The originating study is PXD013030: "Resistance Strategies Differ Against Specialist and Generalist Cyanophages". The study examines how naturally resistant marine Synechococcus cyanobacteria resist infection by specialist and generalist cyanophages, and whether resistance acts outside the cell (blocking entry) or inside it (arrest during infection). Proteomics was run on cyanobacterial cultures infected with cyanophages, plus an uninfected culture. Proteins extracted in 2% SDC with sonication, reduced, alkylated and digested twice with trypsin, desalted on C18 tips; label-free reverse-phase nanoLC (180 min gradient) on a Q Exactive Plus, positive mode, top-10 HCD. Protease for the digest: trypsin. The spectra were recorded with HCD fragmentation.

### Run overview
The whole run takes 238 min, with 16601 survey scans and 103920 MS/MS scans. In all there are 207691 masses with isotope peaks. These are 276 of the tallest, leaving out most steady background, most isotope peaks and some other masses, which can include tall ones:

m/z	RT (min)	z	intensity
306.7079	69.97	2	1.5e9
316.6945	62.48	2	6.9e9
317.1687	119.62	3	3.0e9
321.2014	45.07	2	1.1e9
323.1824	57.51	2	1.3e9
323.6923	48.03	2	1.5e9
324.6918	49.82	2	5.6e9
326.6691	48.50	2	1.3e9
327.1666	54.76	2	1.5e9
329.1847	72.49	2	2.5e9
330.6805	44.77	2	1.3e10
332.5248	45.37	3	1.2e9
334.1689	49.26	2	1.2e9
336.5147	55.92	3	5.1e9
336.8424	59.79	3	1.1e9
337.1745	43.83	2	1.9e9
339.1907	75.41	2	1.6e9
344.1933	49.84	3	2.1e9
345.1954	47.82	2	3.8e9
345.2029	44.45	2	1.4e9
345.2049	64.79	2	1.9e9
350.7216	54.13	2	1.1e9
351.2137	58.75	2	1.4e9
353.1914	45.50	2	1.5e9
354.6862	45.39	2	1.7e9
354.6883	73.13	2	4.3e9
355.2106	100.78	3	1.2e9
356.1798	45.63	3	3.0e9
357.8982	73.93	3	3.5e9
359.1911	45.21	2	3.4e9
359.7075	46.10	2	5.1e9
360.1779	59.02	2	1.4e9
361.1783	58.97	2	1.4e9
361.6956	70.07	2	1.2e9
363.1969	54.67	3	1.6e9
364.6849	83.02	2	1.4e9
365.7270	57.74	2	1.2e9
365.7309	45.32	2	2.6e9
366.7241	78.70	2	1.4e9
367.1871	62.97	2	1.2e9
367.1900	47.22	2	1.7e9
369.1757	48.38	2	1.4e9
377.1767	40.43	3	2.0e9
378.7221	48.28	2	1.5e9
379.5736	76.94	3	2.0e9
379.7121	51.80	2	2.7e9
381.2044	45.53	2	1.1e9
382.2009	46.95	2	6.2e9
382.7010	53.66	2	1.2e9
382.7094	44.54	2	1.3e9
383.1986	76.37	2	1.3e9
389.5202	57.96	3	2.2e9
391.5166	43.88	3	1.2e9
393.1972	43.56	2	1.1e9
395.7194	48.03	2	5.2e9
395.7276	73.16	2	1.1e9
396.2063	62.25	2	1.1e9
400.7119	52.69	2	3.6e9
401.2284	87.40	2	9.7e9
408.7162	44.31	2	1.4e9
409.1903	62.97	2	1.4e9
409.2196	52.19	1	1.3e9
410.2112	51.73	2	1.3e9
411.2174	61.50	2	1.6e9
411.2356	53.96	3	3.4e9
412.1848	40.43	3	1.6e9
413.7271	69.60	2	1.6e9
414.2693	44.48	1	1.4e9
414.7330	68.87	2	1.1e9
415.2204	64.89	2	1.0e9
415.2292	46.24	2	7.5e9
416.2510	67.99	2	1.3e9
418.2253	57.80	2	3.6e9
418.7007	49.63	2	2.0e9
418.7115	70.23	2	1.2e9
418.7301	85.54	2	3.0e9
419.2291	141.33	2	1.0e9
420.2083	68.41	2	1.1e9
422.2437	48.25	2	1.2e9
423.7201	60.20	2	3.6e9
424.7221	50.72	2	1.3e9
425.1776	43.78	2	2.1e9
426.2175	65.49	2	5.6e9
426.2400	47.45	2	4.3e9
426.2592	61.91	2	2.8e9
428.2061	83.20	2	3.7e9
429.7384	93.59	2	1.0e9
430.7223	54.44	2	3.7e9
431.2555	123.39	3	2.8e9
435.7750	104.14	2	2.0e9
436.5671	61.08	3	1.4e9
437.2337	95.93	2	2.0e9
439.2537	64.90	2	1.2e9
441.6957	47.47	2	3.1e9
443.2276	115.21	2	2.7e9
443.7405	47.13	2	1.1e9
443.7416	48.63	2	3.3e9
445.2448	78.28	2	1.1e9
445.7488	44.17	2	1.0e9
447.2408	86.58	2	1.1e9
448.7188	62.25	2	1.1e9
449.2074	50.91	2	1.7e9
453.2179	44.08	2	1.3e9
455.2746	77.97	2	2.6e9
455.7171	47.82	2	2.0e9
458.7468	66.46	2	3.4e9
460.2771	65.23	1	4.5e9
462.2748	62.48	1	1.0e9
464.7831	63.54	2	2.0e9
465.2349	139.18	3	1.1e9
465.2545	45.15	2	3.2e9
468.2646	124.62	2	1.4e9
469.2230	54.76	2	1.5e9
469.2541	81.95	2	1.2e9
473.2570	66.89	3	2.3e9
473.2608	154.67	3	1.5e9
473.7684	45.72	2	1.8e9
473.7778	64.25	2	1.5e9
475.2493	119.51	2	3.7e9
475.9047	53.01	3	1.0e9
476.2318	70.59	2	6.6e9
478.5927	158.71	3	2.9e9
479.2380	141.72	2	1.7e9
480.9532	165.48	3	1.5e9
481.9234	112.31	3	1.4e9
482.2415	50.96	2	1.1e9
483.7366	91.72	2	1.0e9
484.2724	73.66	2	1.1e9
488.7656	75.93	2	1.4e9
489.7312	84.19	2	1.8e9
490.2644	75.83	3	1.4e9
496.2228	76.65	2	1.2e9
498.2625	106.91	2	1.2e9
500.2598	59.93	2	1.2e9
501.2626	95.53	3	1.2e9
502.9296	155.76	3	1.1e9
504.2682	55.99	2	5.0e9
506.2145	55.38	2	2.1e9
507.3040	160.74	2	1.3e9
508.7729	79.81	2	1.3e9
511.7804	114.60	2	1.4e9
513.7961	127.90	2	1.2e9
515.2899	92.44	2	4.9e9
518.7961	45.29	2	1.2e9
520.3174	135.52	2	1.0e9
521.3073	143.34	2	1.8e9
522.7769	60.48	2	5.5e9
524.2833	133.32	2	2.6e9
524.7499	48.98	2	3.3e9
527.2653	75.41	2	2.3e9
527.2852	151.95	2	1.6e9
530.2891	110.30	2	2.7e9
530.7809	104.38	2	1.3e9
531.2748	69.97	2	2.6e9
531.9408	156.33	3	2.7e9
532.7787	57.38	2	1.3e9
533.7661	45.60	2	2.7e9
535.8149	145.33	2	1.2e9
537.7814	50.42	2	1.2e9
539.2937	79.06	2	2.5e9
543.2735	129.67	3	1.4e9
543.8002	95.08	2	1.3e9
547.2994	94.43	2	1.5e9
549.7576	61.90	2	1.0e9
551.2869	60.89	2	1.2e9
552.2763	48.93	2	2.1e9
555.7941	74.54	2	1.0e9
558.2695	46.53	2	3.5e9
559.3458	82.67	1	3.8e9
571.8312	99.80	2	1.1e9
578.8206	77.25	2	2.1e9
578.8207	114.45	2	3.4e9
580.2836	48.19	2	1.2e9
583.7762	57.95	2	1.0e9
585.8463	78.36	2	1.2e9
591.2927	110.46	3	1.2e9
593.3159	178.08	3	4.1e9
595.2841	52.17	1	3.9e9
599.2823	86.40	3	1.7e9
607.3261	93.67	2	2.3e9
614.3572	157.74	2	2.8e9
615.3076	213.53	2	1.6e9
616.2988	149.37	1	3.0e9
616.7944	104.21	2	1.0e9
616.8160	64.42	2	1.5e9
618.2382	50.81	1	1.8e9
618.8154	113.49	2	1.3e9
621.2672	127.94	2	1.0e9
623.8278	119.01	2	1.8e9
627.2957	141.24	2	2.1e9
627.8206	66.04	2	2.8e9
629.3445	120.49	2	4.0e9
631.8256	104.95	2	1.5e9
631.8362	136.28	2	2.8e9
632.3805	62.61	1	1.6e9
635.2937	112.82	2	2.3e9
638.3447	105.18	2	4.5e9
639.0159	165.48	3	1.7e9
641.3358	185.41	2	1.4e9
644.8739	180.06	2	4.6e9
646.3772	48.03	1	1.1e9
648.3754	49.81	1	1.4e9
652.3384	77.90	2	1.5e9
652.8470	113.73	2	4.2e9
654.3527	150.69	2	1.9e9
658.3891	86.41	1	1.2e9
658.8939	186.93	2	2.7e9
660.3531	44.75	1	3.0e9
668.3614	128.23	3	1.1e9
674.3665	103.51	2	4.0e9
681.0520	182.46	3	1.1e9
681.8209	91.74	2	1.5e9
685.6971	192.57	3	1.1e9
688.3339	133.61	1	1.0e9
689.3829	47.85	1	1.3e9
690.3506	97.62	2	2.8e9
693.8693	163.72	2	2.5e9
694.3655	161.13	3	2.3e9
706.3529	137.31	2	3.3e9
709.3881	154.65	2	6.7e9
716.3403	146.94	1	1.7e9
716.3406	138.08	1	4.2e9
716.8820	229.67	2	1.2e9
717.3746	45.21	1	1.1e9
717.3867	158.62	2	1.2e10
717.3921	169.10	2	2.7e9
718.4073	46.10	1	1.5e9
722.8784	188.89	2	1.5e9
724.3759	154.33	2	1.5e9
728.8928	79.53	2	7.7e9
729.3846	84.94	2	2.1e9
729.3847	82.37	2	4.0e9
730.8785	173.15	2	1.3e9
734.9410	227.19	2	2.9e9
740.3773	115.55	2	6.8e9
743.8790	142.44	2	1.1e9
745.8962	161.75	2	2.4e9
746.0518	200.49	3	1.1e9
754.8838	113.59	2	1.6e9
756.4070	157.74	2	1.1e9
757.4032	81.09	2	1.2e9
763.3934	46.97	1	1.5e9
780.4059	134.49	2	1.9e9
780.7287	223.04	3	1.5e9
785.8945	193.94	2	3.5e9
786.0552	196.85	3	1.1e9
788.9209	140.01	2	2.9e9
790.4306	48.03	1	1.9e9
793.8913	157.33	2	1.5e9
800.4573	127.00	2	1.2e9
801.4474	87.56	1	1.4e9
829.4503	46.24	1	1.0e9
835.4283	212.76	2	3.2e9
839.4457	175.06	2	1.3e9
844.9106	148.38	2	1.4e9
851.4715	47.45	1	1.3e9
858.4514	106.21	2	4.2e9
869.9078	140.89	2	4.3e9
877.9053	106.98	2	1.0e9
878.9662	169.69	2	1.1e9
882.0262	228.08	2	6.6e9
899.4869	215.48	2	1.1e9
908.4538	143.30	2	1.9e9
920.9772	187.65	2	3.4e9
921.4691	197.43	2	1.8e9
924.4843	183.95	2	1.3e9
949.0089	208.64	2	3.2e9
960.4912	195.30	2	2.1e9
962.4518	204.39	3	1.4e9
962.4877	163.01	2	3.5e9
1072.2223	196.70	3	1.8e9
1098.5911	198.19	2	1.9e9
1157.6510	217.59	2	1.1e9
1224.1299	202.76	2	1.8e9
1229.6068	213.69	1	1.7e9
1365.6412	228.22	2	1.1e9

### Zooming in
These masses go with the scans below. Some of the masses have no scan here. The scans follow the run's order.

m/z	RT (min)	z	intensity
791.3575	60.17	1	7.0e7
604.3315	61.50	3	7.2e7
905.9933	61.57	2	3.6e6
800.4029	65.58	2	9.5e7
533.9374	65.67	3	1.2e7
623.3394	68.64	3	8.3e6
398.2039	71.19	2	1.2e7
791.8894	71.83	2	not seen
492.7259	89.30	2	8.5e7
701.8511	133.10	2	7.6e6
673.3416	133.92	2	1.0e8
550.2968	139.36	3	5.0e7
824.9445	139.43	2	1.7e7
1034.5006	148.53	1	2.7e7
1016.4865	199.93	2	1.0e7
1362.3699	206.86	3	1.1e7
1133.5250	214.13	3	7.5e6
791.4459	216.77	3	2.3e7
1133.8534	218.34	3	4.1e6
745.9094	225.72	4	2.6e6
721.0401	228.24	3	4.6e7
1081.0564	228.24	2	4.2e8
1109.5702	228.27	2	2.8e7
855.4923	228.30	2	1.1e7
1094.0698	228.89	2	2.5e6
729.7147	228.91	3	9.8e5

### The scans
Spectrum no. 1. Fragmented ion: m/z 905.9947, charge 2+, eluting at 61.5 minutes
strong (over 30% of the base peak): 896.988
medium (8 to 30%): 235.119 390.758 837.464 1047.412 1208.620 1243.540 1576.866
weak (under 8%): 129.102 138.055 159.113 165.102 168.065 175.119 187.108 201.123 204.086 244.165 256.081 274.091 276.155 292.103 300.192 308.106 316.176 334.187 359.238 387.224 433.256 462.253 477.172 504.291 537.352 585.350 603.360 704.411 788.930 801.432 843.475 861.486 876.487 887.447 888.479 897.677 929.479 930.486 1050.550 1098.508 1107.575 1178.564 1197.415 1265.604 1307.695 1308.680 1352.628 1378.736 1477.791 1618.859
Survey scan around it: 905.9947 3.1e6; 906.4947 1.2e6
Ions assigned:
y1 +R: 175.119
y9: 876.487
y11 +SS: 1050.550
y12 +G: 1107.575
y13 +T: 1208.620
y14 +V: 1307.695
y15 +A: 1378.736
y16 +V: 1477.791
y17 +V: 1576.866
y17^2: 788.930
y18^2 +P: 837.464
b2 +HP: 235.119
b3 +V: 334.187
b4 +V: 433.256
b5 +A: 504.291
b6 +V: 603.360
b7 +T: 704.411
b3-18: 316.176
b6-18: 585.350
b18-18: 1618.859
precursor-18^2: 896.988
internal VT: 201.123
Peptide call: HPVVAVTGSSGAGTSTVKR
Match confidence: 0.99

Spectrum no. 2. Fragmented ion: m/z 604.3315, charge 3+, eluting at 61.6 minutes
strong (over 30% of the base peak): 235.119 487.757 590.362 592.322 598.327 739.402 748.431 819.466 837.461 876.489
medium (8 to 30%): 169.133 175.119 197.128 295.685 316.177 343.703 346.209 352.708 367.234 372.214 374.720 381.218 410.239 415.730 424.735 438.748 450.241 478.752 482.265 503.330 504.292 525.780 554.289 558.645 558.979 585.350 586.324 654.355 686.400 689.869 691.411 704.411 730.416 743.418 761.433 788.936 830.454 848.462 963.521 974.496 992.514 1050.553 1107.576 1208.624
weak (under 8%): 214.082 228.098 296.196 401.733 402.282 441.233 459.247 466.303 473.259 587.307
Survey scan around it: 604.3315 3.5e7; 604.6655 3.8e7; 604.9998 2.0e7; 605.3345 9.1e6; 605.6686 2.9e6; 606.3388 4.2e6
The same neutral mass as scan 1, in a different charge state and at about the same time. Shared peaks include scan 1's b7, y1, y9, y11, y12, y13, y17^2 and y18^2.
Ions assigned:
y1 +R: 175.119
y3 +VK: 402.282
y4 +T: 503.330
y5 +S: 590.362
y5^2: 295.685
y6 +T: 691.411
y6^2: 346.209
y7 +G: 748.431
y7^2: 374.720
y8 +A: 819.466
y8^2: 410.239
y9 +G: 876.489
y9^2: 438.748
y10 +S: 963.521
y10^2: 482.265
y11 +S: 1050.553
y11^2: 525.780
y12 +G: 1107.576
y12^2: 554.289
y13 +T: 1208.624
y14^2 +V: 654.355
y15^2 +A: 689.869
y16^2 +V: 739.402
y17^2 +V: 788.936
y18^2 +P: 837.461
y18^3: 558.645
b2 +HP: 235.119
b5 +VVA: 504.292
b7 +VT: 704.411
b7^2: 352.708
b8 +G: 761.433
b8^2: 381.218
b9 +S: 848.462
b9^2: 424.735
b11 +SG: 992.514
y7-18: 730.416
y10-18^2: 473.259
b3-18: 316.177
b6-18: 585.350
b7-18: 686.400
b7-18^2: 343.703
b8-18: 743.418
b8-18^2: 372.214
b9-18: 830.454
b9-18^2: 415.730
b10-18^2: 459.247
b11-18^2: 487.757
precursor-18^3: 598.327
internal PV-28: 169.133
internal PV: 197.128
internal PVV: 296.196
internal PVVA: 367.234
internal PVVAV: 466.303
y18^3 13C: 558.979
Peptide call: HPVVAVTGSSGAGTSTVKR
Match confidence: 0.99

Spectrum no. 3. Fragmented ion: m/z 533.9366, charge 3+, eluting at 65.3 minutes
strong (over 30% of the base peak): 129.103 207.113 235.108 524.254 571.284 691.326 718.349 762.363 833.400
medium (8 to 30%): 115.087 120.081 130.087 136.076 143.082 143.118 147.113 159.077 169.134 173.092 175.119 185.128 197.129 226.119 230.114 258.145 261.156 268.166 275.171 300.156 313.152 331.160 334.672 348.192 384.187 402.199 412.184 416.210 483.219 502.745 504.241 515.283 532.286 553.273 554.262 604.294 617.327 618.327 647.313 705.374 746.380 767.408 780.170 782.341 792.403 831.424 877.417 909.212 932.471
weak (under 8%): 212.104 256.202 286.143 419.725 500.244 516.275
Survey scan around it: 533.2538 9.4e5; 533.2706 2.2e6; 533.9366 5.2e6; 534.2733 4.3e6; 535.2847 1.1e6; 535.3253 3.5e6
Ions assigned:
y1 +K: 147.113
y2 +Q: 275.171
y5 +AEE: 604.294
y6 +S: 691.326
y7 +A: 762.363
y8 +A: 833.400
y9 +V: 932.471
b2 +QT: 230.114
b5 +QAA: 500.244
b6 +A: 571.284
b8 +PV: 767.408
y1-18: 129.103
y1-17: 130.087
y2-17: 258.145
b2-18: 212.104
b4-17: 412.184
b5-17: 483.219
b6-18: 553.273
b6-17: 554.262
internal APV: 268.166
Peptide call: QTQAAAPVAASAEEQK
Match confidence: 0.99

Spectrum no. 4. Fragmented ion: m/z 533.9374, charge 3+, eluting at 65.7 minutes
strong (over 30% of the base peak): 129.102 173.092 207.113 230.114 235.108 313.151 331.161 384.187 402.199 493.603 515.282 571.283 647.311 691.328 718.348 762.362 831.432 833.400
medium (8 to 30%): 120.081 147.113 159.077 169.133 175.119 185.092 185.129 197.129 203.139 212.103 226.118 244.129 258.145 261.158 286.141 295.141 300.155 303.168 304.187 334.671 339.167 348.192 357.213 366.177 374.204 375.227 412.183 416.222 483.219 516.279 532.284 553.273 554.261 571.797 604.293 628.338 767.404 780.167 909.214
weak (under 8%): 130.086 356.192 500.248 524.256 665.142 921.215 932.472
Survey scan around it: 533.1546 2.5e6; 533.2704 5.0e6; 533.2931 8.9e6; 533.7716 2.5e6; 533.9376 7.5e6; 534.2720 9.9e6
The same precursor as scan 3 and at about the same time. Recurring here: scan 3's b6, b8, y1, y5, y6, y7, y8 and y9.
Ions assigned:
y1 +K: 147.113
y5: 604.293
y6 +S: 691.328
y7 +A: 762.362
y8 +A: 833.400
y9 +V: 932.472
b2 +QT: 230.114
b5 +QAA: 500.248
b6 +A: 571.283
b8 +PV: 767.404
y1-18: 129.102
y1-17: 130.086
y2-17: 258.145
b2-18: 212.103
b4-17: 412.183
b5-17: 483.219
b6-18: 553.273
b6-17: 554.261
Peptide call: QTQAAAPVAASAEEQK
Match confidence: 0.99

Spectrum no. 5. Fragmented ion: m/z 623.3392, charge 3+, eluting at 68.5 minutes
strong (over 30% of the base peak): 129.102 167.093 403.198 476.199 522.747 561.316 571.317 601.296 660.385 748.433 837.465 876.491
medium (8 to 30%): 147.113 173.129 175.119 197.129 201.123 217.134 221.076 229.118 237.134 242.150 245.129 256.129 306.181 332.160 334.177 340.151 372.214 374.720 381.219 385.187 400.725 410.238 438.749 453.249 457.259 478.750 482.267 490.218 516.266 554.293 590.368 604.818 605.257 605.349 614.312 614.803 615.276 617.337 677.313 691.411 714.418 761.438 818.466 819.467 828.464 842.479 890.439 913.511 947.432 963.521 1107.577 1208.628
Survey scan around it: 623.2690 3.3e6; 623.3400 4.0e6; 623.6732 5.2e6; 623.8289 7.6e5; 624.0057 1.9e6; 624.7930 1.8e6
Ions assigned:
y1 +R: 175.119
y5: 590.368
y6 +T: 691.411
y7 +G: 748.433
y7^2: 374.720
y8 +A: 819.467
y8^2: 410.238
y9 +G: 876.491
y9^2: 438.749
y10 +S: 963.521
y10^2: 482.267
y12 +GS: 1107.577
y12^2: 554.293
y13 +T: 1208.628
y13^2: 604.818
y18^2: 837.465
b5: 561.316
b6 +V: 660.385
b7 +T: 761.438
b7^2: 381.219
b9^2 +GS: 453.249
y18-18^2: 828.464
b7-18^2: 372.214
b8-18^2: 400.725
b11-18^2: 516.266
a1: 167.093
precursor-18^3: 617.337
internal VT-28: 173.129
internal PV: 197.129
internal VT: 201.123
Peptide call: [+57.0215]-HPVVAVTGSSGAGTSTVKR
Match confidence: 0.45
Alternatives: H[+57.0215]PVVAVTGSSGAGTSTVKR 0.30

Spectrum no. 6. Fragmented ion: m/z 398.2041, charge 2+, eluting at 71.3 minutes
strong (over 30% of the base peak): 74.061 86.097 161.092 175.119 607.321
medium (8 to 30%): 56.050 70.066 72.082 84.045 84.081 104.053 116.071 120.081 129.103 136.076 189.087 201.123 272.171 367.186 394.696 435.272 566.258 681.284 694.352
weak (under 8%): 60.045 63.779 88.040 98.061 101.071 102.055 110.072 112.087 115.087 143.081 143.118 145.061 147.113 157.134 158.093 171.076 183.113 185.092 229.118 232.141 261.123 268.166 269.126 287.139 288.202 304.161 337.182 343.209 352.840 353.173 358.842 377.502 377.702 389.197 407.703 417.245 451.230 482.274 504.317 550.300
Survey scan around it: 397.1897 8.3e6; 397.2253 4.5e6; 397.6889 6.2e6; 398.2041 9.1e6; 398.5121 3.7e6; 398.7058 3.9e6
Ions assigned:
y1 +R: 175.119
y2 +I: 288.202
y3 +F: 435.272
y4 +D: 550.300
y5 +G: 607.321
y5^2: 304.161
y6 +S: 694.352
b2 +TS: 189.087
y1-17: 158.093
b2-18: 171.076
a1: 74.061
a2: 161.092
precursor-18^2: 389.197
internal SG: 145.061
imm S: 60.045
imm L/I: 86.097
imm D: 88.040
imm R-17: 112.087
imm F: 120.081
Peptide call: TSGDFIR
Match confidence: 0.99

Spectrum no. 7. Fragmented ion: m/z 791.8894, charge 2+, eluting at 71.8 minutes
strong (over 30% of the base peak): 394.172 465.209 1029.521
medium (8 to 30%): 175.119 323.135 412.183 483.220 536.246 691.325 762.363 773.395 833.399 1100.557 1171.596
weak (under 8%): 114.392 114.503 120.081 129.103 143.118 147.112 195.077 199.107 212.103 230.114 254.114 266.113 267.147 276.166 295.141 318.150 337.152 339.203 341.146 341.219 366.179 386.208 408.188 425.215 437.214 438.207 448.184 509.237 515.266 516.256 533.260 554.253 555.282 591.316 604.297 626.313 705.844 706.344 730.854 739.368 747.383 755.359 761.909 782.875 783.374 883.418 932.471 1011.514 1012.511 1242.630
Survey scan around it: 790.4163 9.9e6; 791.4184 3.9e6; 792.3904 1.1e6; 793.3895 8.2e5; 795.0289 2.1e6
Against scan 3, this peptide measures about 17.02 Da lighter. The peaks in common include scan 3's y1, y5, y6, y7, y8 and y9. Moved by the same mass: that scan's b5 to 483.220, b6 to 554.253.
Ions assigned:
y1 +K: 147.112
y4 +EEQ: 533.260
y5 +A: 604.297
y6 +S: 691.325
y7 +A: 762.363
y8 +A: 833.399
y9 +V: 932.471
y10 +P: 1029.521
y10^2: 515.266
y11 +A: 1100.557
y12 +A: 1171.596
y13 +A: 1242.630
b3 +[-17.0265]-QTQ: 341.146
b4 +A: 412.183
b5 +A: 483.220
b6 +A: 554.253
y1-18: 129.103
y10-18: 1011.514
b2-18: 195.077
b3-18: 323.135
b4-18: 394.172
b5-18: 465.209
b6-18: 536.246
precursor-17^2: 783.374
internal TQ-18: 212.103
internal TQ: 230.114
internal AAPV: 339.203
y10-18 13C: 1012.511
Peptide call: [-17.0265]-QTQAAAPVAASAEEQK
Match confidence: 0.99

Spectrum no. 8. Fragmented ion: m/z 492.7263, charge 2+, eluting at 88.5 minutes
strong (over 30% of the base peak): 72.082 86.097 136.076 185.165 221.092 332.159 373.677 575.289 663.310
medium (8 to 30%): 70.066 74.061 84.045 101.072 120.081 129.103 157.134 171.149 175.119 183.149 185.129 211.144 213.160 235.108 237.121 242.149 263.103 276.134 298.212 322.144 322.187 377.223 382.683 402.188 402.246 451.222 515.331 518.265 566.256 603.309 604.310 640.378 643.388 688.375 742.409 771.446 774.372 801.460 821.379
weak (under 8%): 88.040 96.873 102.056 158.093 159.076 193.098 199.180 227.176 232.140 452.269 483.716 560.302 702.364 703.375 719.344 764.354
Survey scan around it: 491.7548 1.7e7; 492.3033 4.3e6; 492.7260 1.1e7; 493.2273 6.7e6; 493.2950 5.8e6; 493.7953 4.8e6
Ions assigned:
y1 +R: 175.119
y2 +F: 322.187
y4 +DE: 566.256
y5 +P: 663.310
y5^2: 332.159
y6 +T: 764.354
y6^2: 382.683
y7 +G: 821.379
b2 +YG: 221.092
y1-17: 158.093
y6-18^2: 373.677
y7-18^2: 402.188
a2: 193.098
precursor-18^2: 483.716
imm P: 70.066
imm T: 74.061
imm E-18: 84.045
imm D: 88.040
imm E: 102.056
imm F: 120.081
imm Y: 136.076
Peptide call: YGTPDEFR
Match confidence: 0.99

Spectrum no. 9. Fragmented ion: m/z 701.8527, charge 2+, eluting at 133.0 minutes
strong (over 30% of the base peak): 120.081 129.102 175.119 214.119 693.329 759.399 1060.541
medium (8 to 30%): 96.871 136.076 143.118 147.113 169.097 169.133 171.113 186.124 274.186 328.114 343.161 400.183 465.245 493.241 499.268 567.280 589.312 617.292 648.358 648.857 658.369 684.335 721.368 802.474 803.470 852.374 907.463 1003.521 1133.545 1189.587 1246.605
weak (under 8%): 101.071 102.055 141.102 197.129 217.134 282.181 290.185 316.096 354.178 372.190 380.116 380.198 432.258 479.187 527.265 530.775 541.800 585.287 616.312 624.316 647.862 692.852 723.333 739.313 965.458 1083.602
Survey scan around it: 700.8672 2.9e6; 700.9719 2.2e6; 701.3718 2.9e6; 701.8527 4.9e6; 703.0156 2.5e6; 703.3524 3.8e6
Ions assigned:
y1 +R: 175.119
y4 +LSG: 432.258
y7 +PTE: 759.399
y9 +PF: 1003.521
y10 +G: 1060.541
y10^2: 530.775
y11 +E: 1189.587
y12 +G: 1246.605
b2 +[+57.0215]-VG: 214.119
b3 +E: 343.161
b4 +G: 400.183
a1: 129.102
a2: 186.124
a4: 372.190
precursor-18^2: 692.852
internal PTELSG: 585.287
imm E: 102.055
imm F: 120.081
Peptide call: [+57.0215]-VGEGPFPTELSGR
Match confidence: 0.85

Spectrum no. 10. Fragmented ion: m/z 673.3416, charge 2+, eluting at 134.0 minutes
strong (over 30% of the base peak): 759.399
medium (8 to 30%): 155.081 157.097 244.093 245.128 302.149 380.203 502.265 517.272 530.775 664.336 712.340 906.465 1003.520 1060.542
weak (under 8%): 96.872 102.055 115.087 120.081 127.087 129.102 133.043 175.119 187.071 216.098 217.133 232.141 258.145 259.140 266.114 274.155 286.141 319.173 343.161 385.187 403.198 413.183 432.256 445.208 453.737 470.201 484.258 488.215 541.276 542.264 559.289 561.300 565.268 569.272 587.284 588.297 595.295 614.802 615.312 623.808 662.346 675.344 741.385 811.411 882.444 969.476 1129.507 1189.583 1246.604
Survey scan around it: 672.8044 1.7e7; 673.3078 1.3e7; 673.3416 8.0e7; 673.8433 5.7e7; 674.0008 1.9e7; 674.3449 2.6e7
Relative to scan 9, the neutral mass is about 57.02 Da lighter. The peaks in common include that scan's y1, y4, y7, y9, y10, y10^2, y11 and y12. Moved by the same mass: that scan's b2 to 157.097, b3 to 286.141, b4 to 343.161.
Ions assigned:
y1 +R: 175.119
y2 +G: 232.141
y3 +S: 319.173
y4 +L: 432.256
y5 +E: 561.300
y6 +T: 662.346
y7 +P: 759.399
y7^2: 380.203
y8 +F: 906.465
y8^2: 453.737
y9 +P: 1003.520
y9^2: 502.265
y10 +G: 1060.542
y10^2: 530.775
y11 +E: 1189.583
y11^2: 595.295
y12 +G: 1246.604
y12^2: 623.808
b2 +VG: 157.097
b3 +E: 286.141
b4 +G: 343.161
b6 +PF: 587.284
y3-17: 302.149
y7-18: 741.385
y12-18^2: 614.802
b6-18: 569.272
a2: 129.102
a3: 258.145
a6: 559.289
precursor-18^2: 664.336
internal GP-28: 127.087
internal GP: 155.081
internal GE: 187.071
internal PF-28: 217.133
internal GEG: 244.093
internal PF: 245.128
imm E: 102.055
imm F: 120.081
Peptide call: VGEGPFPTELSGR
Match confidence: 0.99

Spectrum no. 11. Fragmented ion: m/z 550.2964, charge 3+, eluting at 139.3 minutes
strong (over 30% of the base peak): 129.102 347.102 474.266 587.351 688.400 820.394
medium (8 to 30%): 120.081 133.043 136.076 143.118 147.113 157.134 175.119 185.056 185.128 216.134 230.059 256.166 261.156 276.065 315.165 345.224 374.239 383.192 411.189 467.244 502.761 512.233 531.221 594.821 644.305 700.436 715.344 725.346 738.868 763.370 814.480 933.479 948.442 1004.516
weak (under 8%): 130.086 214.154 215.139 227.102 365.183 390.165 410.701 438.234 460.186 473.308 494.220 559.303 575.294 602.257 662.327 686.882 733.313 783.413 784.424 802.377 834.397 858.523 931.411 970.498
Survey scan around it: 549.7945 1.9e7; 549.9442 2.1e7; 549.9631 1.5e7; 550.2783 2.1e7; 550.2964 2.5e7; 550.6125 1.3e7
Ions assigned:
y1 +R: 175.119
y3 +GL: 345.224
y4 +E: 474.266
y5 +L: 587.351
y6 +I: 700.436
y7 +N: 814.480
b2 +SK: 216.134
b7: 834.397
b8 +N: 948.442
y10-18^2: 594.821
b8-17: 931.411
internal PEY: 390.165
internal PEYTQN: 733.313
imm Y: 136.076
Peptide call: SKPEYTQNILEGLR with an M+1 precursor
Match confidence: 0.99

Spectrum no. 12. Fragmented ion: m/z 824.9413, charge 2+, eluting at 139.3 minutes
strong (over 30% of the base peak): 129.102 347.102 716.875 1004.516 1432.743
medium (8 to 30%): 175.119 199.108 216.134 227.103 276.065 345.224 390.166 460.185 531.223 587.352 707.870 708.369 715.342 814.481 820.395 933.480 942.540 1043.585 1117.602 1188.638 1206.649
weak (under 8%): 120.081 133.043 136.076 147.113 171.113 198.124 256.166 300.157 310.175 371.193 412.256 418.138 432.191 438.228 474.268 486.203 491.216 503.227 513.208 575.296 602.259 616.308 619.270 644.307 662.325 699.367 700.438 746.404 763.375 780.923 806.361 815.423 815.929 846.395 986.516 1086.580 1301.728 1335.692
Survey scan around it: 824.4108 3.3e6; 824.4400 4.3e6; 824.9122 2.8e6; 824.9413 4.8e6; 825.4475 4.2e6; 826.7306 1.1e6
Ions assigned:
y1 +R: 175.119
y3 +GL: 345.224
y4 +E: 474.268
y5 +L: 587.352
y6 +I: 700.438
y7 +N: 814.481
y8 +Q: 942.540
y9 +T: 1043.585
y10 +Y: 1206.649
y11 +E: 1335.692
y12 +P: 1432.743
y12^2: 716.875
y13^2 +K: 780.923
b2 +SK: 216.134
y10-18: 1188.638
y12-18^2: 707.870
y12-17^2: 708.369
b2-18: 198.124
b2-17: 199.108
precursor-17^2: 815.929
internal GL: 171.113
internal PE: 227.103
internal LEG: 300.157
internal PEY: 390.166
internal PEYT: 491.216
internal PEYTQ: 619.270
imm Y: 136.076
Peptide call: SKPEYTQNILEGLR with an M+1 precursor
Match confidence: 0.99

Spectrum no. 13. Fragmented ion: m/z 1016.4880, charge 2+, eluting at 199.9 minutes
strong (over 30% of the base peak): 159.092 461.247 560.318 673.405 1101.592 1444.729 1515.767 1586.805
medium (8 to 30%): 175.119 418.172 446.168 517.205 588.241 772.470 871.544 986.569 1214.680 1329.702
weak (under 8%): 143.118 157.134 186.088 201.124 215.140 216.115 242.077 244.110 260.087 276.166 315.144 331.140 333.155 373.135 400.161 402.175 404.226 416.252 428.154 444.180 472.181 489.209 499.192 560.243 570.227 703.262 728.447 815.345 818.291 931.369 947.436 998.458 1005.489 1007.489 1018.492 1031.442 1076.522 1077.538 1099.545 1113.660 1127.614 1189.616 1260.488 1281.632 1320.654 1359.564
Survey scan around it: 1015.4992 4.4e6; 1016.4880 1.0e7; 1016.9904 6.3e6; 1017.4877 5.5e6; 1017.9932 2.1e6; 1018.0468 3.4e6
Ions assigned:
y1 +R: 175.119
y2 +T: 276.166
y4 +GA: 404.226
y5 +G: 461.247
y6 +V: 560.318
y7 +L: 673.405
y8 +V: 772.470
y9 +V: 871.544
y10 +D: 986.569
y11 +D: 1101.592
y12 +I: 1214.680
y13 +D: 1329.702
y14 +D: 1444.729
y15 +A: 1515.767
y16 +A: 1586.805
b3 +DSG: 260.087
b4 +W: 446.168
b5 +A: 517.205
b6 +A: 588.241
b7 +D: 703.262
b8 +D: 818.291
b9 +I: 931.369
b12 +DDV: 1260.488
b13 +V: 1359.564
b3-18: 242.077
b4-18: 428.154
b5-18: 499.192
b6-18: 570.227
a4: 418.172
a5: 489.209
a6: 560.243
precursor-18^2: 1007.489
internal GGA: 186.088
internal GW-28: 216.115
internal GW: 244.110
internal GWA: 315.144
internal SGW: 331.140
internal AADD: 373.135
internal SGWA: 402.175
imm W: 159.092
Peptide call: DSGWAADDIDDVVLVGGATR
Match confidence: 0.99

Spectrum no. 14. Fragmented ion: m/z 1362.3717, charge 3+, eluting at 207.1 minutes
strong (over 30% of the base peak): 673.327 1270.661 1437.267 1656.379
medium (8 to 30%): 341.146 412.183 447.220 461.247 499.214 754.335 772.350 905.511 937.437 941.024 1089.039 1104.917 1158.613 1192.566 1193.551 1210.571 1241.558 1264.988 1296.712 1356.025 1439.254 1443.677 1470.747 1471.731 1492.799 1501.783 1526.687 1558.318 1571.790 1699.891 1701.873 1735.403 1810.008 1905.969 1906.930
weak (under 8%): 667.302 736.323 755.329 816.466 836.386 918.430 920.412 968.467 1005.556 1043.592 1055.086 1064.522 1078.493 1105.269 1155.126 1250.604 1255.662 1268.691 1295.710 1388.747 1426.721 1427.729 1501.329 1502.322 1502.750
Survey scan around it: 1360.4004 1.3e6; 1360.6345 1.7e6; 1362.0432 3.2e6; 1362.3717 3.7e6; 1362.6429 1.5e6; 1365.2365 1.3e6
Ions assigned:
y7: 816.466
y9 +QV: 1043.592
y10 +D: 1158.613
y16: 1810.008
y16^2: 905.511
y17^2 +A: 941.024
y18^2 +E: 1005.556
y19^2 +V: 1055.086
y21^2 +AE: 1155.126
y25^2: 1388.747
y26^2 +P: 1437.267
y28^2 +NQ: 1558.318
y30^2 +PV: 1656.379
y31^2 +S: 1699.891
y32^2 +A: 1735.403
y35^3 +PNE: 1270.661
b8: 772.350
b10 +PV: 968.467
b12 +NQ: 1210.571
y11-18: 1268.691
y27-17^2: 1492.799
b7-18: 667.302
b8-18: 754.335
b8-17: 755.329
b12-18: 1192.566
b12-17: 1193.551
precursor-17^3: 1356.025
internal PNE: 341.146
internal PNEA: 412.183
internal PNEAS: 499.214
Peptide call: SSVPNEASPVNQPPEQIAEVEAPVVEVKDQVAEQVTLR with an M+2 precursor
Match confidence: 0.90

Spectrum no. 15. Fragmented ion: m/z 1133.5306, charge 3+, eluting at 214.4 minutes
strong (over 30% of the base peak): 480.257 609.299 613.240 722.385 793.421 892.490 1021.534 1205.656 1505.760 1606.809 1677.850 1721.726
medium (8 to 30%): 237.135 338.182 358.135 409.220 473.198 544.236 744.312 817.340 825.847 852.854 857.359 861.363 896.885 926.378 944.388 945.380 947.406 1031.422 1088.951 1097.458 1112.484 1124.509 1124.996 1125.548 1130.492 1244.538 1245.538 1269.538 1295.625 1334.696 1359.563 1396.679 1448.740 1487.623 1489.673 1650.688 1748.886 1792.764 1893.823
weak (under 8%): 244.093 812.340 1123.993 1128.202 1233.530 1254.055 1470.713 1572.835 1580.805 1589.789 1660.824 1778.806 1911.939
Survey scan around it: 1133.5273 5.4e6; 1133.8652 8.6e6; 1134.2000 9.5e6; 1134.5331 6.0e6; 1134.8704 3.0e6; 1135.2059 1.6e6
Ions assigned:
y2 +YR: 338.182
y3 +A: 409.220
y4 +A: 480.257
y5 +E: 609.299
y6 +I: 722.385
y7 +A: 793.421
y8 +V: 892.490
y9 +E: 1021.534
y11 +AL: 1205.656
y12 +E: 1334.696
y13 +N: 1448.740
y14 +G: 1505.760
y15 +T: 1606.809
y16 +A: 1677.850
y17 +A: 1748.886
y18 +Y: 1911.939
b2 +VH: 237.135
b5 +SEC[+57.0215]: 613.240
b7 +PF: 857.359
b8 +S: 944.388
b9 +S: 1031.422
b10 +V: 1130.492
b11 +N: 1244.538
b12 +D: 1359.563
b13 +Q: 1487.623
b13^2: 744.312
b14 +Y: 1650.688
b14^2: 825.847
b15 +A: 1721.726
b15^2: 861.363
b16 +A: 1792.764
b16^2: 896.885
b17 +T: 1893.823
b17^2: 947.406
b20^2 +GNE: 1097.458
b23^2 +ALE: 1254.055
y15-17: 1589.789
y16-17: 1660.824
b8-18: 926.378
b10-18: 1112.484
b14-17^2: 817.340
b15-17^2: 852.854
b20-17^2: 1088.951
b23-17^2: 1245.538
internal DQ: 244.093
internal NDQ: 358.135
Peptide call: VHSEC[+57.0215]PFSSVNDQYAATGNEALEVAIEAAYR
Match confidence: 0.99

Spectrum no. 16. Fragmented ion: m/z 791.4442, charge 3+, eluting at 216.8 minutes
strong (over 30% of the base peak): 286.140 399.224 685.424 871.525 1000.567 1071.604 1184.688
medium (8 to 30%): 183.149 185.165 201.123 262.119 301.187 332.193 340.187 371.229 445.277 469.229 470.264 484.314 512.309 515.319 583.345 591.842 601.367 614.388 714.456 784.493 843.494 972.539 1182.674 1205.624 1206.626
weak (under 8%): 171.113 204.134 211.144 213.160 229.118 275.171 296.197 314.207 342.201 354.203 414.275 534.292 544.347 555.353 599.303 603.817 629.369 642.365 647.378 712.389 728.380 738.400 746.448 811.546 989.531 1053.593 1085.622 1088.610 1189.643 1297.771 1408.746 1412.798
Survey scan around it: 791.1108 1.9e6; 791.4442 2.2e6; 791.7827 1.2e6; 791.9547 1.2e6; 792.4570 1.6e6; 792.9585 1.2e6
Ions assigned: nothing assigned
Peptide call: unknown
Several fragments fit a peptide of similar m/z: GIDILAESVAVTLGPK (2+, m/z 791.96): b2 171.113, b3 286.140, y3 301.187, b4 399.224, b5 512.309, y5 515.319, b6 583.345, y6 614.388, y7 685.424, b7 712.389, y8 784.493, y9 871.525, y10 1000.567, y11 1071.604, y12 1184.688, y13 1297.771, y14 1412.798

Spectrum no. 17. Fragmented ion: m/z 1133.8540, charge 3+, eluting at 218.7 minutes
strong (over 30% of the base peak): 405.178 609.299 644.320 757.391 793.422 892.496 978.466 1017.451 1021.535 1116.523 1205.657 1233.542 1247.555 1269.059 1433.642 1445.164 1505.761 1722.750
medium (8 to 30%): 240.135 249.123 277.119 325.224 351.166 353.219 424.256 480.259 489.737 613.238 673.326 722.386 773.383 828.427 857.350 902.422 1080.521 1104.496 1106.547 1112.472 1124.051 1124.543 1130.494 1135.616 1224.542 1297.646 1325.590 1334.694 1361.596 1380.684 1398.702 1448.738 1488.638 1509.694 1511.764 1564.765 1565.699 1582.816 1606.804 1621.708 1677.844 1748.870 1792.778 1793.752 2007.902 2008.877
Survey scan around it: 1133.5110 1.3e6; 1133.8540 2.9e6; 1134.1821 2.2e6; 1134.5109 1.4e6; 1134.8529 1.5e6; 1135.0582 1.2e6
Compared with scan 15, this peptide measures about 0.97 Da heavier. Shared peaks include scan 15's y9, y11, y12, y13, y14, y15, y16 and y17. Shifted by that mass: that scan's b16 to 1793.752.
Ions assigned:
y4: 480.259
y5 +E: 609.299
y6 +I: 722.386
y7 +A: 793.422
y8 +V: 892.496
y9 +E: 1021.535
y11 +AL: 1205.657
y12 +E: 1334.694
y13 +N: 1448.738
y14 +G: 1505.761
y15 +T: 1606.804
y16 +A: 1677.844
y17 +A: 1748.870
b5: 613.238
b7 +PF: 857.350
b10 +SSV: 1130.494
b16: 1793.752
b10-18: 1112.472
Peptide call: VHSEC[+57.0215]PFSSVN[+0.9840]DQYAATGNEALEVAIEAAYR
Match confidence: 0.70
Alternatives: VHSEC[+57.0215]PFSSVNDQ[+0.9840]YAATGNEALEVAIEAAYR 0.15

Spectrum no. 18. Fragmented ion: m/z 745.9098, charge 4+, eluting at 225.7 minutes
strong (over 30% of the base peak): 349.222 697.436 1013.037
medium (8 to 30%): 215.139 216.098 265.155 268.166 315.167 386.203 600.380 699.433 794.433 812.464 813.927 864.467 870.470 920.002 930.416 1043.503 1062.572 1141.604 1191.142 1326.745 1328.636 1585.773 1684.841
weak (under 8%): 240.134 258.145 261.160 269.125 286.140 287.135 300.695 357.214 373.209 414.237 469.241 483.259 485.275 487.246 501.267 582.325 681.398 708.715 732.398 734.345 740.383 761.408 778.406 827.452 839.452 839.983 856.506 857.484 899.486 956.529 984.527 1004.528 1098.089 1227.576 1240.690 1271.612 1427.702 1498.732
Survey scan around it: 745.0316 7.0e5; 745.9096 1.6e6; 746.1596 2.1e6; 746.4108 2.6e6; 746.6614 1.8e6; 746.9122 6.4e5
Ions assigned:
y5: 600.380
y5^2: 300.695
y6 +P: 697.436
y6^2: 349.222
y7 +D: 812.464
y13^2: 778.406
y14^2 +A: 813.927
y15^2 +L: 870.470
y16^2 +V: 920.002
y17^2 +E: 984.527
y18^2 +G: 1013.037
y19^2 +V: 1062.572
y19^3: 708.715
y20^2 +A: 1098.089
y20^3: 732.398
y21^2 +S: 1141.604
y21^3: 761.408
y22^2 +V: 1191.142
y22^3: 794.433
y23^3 +V: 827.452
b2 +LT: 215.139
b4 +AS: 373.209
b5 +Q: 501.267
y18-17^2: 1004.528
b3-18: 268.166
b5-18: 483.259
b6-18: 582.325
b7-18: 681.398
internal SQ: 216.098
internal VSA-18: 240.134
internal VSA: 258.145
internal ASQ-18: 269.125
internal VGE: 286.140
internal ASQ: 287.135
internal SQV: 315.167
internal VVSA: 357.214
internal ASQV: 386.203
internal SQVV: 414.237
Peptide call: LTASQVVSAVGEVLAERDTEIDPPLSKR
Match confidence: 0.90

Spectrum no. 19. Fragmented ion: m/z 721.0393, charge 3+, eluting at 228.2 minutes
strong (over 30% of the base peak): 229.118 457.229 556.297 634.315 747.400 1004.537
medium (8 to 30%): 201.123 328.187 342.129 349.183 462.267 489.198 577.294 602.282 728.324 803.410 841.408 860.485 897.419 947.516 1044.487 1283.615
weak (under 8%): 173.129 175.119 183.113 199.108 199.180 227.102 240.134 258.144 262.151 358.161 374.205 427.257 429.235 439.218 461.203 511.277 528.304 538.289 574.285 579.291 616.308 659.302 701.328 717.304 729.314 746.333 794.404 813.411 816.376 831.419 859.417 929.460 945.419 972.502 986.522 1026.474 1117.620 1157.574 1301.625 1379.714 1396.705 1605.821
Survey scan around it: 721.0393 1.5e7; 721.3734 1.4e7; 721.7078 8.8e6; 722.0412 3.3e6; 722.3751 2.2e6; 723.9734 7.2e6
Ions assigned:
y1 +R: 175.119
y2 +S: 262.151
y3 +S: 349.183
y4 +L: 462.267
y5 +D: 577.294
y6 +G: 634.315
y7 +I: 747.400
y7^2: 374.205
y8 +I: 860.485
y9 +S: 947.516
y10 +G: 1004.537
y11 +L: 1117.620
y13 +DF: 1379.714
y15 +PE: 1605.821
y15^2: 803.410
b2 +VE: 229.118
b3 +V: 328.187
b4 +E: 457.229
b5 +V: 556.297
b8 +PED: 897.419
b9 +F: 1044.487
b10 +L: 1157.574
b12 +GS: 1301.625
y6-18: 616.308
y10-18: 986.522
y15-18^2: 794.404
b4-18: 439.218
b5-18: 538.289
b9-18: 1026.474
b12-18: 1283.615
b13-18: 1396.705
a2: 201.123
a4: 429.235
a5: 528.304
internal PE-28: 199.108
internal PE: 227.102
internal LGS-18: 240.134
internal LGS: 258.144
internal PED: 342.129
internal EVE: 358.161
internal PEDF: 489.198
internal PEDFL: 602.282
internal PEDFLG: 659.302
Peptide call: VEVEVPEDFLGSIIGDLSSR
Match confidence: 0.99

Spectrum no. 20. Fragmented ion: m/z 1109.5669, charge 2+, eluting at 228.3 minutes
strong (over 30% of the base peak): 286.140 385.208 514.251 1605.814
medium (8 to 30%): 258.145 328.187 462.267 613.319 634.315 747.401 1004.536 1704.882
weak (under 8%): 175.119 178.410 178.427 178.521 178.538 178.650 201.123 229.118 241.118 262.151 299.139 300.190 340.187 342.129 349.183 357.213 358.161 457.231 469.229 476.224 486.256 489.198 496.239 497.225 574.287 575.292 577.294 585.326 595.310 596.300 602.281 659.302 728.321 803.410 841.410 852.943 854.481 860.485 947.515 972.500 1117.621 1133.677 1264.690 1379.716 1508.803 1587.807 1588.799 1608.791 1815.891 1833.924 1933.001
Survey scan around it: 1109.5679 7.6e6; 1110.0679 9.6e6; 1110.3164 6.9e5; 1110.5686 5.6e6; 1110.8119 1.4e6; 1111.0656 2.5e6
Relative to scan 19, the neutral mass is about 57.02 Da heavier. Recurring here: that scan's y7, y8, y9, y10, y11, y13, y15 and y15^2. Moved by the same mass: scan 19's b2 to 286.140, b3 to 385.208, b4 to 514.251, b5 to 613.319.
Ions assigned:
y1 +R: 175.119
y2 +S: 262.151
y3 +S: 349.183
y4 +L: 462.267
y5 +D: 577.294
y6 +G: 634.315
y7 +I: 747.401
y8 +I: 860.485
y9 +S: 947.515
y10 +G: 1004.536
y11 +L: 1117.621
y12 +F: 1264.690
y13 +D: 1379.716
y15 +PE: 1605.814
y15^2: 803.410
y16 +V: 1704.882
y16^2: 852.943
y17 +E: 1833.924
y18 +V: 1933.001
b2 +[+57.0215]-VE: 286.140
b3 +V: 385.208
b4 +E: 514.251
b5 +V: 613.319
y15-18: 1587.807
y15-17: 1588.799
b4-18: 496.239
b5-18: 595.310
a2: 258.145
a3: 357.213
a4: 486.256
a5: 585.326
internal SI: 201.123
internal EV: 229.118
internal VEV: 328.187
internal PED: 342.129
internal EVE: 358.161
internal EVEV: 457.231
internal PEDF: 489.198
internal PEDFL: 602.281
internal PEDFLG: 659.302
Peptide call: [+57.0215]-VEVEVPEDFLGSIIGDLSSR
Match confidence: 0.60
Alternatives: VE[+57.0215]VEVPEDFLGSIIGDLSSR 0.10

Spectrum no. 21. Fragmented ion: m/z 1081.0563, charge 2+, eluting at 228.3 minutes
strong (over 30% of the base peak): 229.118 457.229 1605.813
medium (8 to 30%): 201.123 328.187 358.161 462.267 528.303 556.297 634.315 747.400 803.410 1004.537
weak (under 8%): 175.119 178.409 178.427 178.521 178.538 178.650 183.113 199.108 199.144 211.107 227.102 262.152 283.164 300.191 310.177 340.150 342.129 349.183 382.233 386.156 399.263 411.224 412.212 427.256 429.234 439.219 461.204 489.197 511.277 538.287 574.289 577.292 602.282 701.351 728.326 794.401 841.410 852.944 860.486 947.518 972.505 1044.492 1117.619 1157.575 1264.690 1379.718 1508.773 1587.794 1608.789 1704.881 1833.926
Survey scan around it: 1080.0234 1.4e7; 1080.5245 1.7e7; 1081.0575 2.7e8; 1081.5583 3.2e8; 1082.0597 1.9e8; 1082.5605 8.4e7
Same neutral mass as scan 19, at another charge and at about the same time. Recurring here: scan 19's y7, y8, y9, y10, y11, y13, y15 and y15^2.
Ions assigned:
y1 +R: 175.119
y2 +S: 262.152
y3 +S: 349.183
y4 +L: 462.267
y5 +D: 577.292
y6 +G: 634.315
y7 +I: 747.400
y8 +I: 860.486
y9 +S: 947.518
y10 +G: 1004.537
y11 +L: 1117.619
y12 +F: 1264.690
y13 +D: 1379.718
y15 +PE: 1605.813
y15^2: 803.410
y16 +V: 1704.881
y16^2: 852.944
y17 +E: 1833.926
b2 +VE: 229.118
b3 +V: 328.187
b4 +E: 457.229
b5 +V: 556.297
b9: 1044.492
b10 +L: 1157.575
y15-18: 1587.794
y15-18^2: 794.401
b2-18: 211.107
b3-18: 310.177
b4-18: 439.219
b5-18: 538.287
a2: 201.123
a3: 300.191
a4: 429.234
a5: 528.303
internal PE-28: 199.108
internal PE: 227.102
internal EVE-18: 340.150
internal PED: 342.129
internal EVE: 358.161
internal PEDF: 489.197
internal PEDFL: 602.282
Peptide call: VEVEVPEDFLGSIIGDLSSR
Match confidence: 0.99

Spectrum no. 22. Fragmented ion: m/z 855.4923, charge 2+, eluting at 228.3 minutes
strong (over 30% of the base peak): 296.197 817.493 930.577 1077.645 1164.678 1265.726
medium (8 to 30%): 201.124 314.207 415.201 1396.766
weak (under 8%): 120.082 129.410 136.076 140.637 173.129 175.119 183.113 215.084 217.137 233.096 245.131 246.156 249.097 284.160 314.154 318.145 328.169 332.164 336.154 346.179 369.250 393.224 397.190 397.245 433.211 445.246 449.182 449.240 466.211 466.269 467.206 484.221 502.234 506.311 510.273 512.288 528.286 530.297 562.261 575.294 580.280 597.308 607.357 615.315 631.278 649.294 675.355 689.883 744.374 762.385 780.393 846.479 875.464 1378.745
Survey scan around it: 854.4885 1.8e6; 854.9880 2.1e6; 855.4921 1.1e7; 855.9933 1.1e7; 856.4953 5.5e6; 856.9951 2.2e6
Ions assigned:
y1 +R: 175.119
y2 +A: 246.156
y3 +F: 393.224
y4 +L: 506.311
y5 +T: 607.357
y7 +PI: 817.493
y8 +L: 930.577
y9 +F: 1077.645
y10 +S: 1164.678
y11 +T: 1265.726
y12 +M: 1396.766
b2 +IS: 201.124
b3 +I: 314.207
b4 +M: 445.246
b7 +TSF: 780.393
y12-18: 1378.745
y12-18^2: 689.883
b2-18: 183.113
b3-18: 296.197
b5-18: 528.286
b6-18: 615.315
b7-18: 762.385
b8-18: 875.464
a2: 173.129
precursor-18^2: 846.479
internal MT-18: 215.084
internal IM-28: 217.137
internal MT: 233.096
internal IM: 245.131
internal SIM-18: 314.154
internal TSF-18: 318.145
internal IMT-18: 328.169
internal SIM: 332.164
internal TSF: 336.154
internal IMT: 346.179
internal SIMT: 433.211
internal TSFL: 449.240
imm F: 120.082
Peptide call: ISIMTSFLPITLFAR
Match confidence: 0.99

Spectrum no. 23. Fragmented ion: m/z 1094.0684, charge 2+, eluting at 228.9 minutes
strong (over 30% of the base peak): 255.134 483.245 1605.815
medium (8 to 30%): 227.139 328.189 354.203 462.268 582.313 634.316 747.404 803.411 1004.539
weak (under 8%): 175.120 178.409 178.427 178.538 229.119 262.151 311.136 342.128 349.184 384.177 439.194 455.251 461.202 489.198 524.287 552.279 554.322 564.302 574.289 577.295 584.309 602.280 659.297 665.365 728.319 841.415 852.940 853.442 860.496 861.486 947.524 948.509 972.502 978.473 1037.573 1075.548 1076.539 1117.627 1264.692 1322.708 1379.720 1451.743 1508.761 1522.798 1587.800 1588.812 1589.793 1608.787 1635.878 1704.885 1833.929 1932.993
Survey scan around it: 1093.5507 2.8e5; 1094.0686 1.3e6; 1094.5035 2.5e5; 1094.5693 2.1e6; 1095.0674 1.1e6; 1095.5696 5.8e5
Against scan 21, the neutral mass is about 26.02 Da heavier. Shared peaks include that scan's y11, y12, y13, y15, y15^2, y16, y16^2 and y17. Shifted by that mass: scan 21's b3 to 354.203, b4 to 483.245, b5 to 582.313.
Ions assigned:
y1 +R: 175.120
y2 +S: 262.151
y3 +S: 349.184
y4 +L: 462.268
y5 +D: 577.295
y6 +G: 634.316
y7 +I: 747.404
y9 +SI: 947.524
y10 +G: 1004.539
y11 +L: 1117.627
y12 +F: 1264.692
y13 +D: 1379.720
y14 +E: 1508.761
y15 +P: 1605.815
y15^2: 803.411
y16 +V: 1704.885
y16^2: 852.940
y17 +E: 1833.929
y18 +V: 1932.993
b2 +[+26.0157]-VE: 255.134
b3 +V: 354.203
b4 +E: 483.245
b5 +V: 582.313
y15-18: 1587.800
b5-18: 564.302
a2: 227.139
a4: 455.251
a5: 554.322
internal EV: 229.119
internal VEV: 328.189
internal PED: 342.128
internal PEDF: 489.198
internal PEDFL: 602.280
y16^2 13C: 853.442
y15-18 13C: 1588.812
Peptide call: [+26.0157]-VEVEVPEDFLGSIIGDLSSR
Match confidence: 0.85

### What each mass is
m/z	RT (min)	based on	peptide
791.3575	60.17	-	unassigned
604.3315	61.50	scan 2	HPVVAVTGSSGAGTSTVKR
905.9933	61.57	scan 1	HPVVAVTGSSGAGTSTVKR
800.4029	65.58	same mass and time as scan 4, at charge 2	QTQAAAPVAASAEEQK
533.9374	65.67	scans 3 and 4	QTQAAAPVAASAEEQK
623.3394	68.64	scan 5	[+57.0215]-HPVVAVTGSSGAGTSTVKR (only a guess)
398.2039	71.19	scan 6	TSGDFIR
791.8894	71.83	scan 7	[-17.0265]-QTQAAAPVAASAEEQK
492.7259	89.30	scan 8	YGTPDEFR
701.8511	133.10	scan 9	[+57.0215]-VGEGPFPTELSGR
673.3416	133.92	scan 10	VGEGPFPTELSGR
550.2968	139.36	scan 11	SKPEYTQNILEGLR with an M+1 precursor
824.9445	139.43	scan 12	SKPEYTQNILEGLR with an M+1 precursor
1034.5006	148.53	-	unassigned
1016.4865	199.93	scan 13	DSGWAADDIDDVVLVGGATR
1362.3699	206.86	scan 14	SSVPNEASPVNQPPEQIAEVEAPVVEVKDQVAEQVTLR with an M+2 precursor
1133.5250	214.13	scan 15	VHSEC[+57.0215]PFSSVNDQYAATGNEALEVAIEAAYR
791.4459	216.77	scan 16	unassigned
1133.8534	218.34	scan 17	VHSEC[+57.0215]PFSSVN[+0.9840]DQYAATGNEALEVAIEAAYR (site uncertain)
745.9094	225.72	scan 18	LTASQVVSAVGEVLAERDTEIDPPLSKR
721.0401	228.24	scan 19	VEVEVPEDFLGSIIGDLSSR
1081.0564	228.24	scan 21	VEVEVPEDFLGSIIGDLSSR
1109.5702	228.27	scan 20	[+57.0215]-VEVEVPEDFLGSIIGDLSSR (uncertain)
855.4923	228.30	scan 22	ISIMTSFLPITLFAR
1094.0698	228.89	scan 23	[+26.0157]-VEVEVPEDFLGSIIGDLSSR
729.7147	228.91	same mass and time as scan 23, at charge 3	[+26.0157]-VEVEVPEDFLGSIIGDLSSR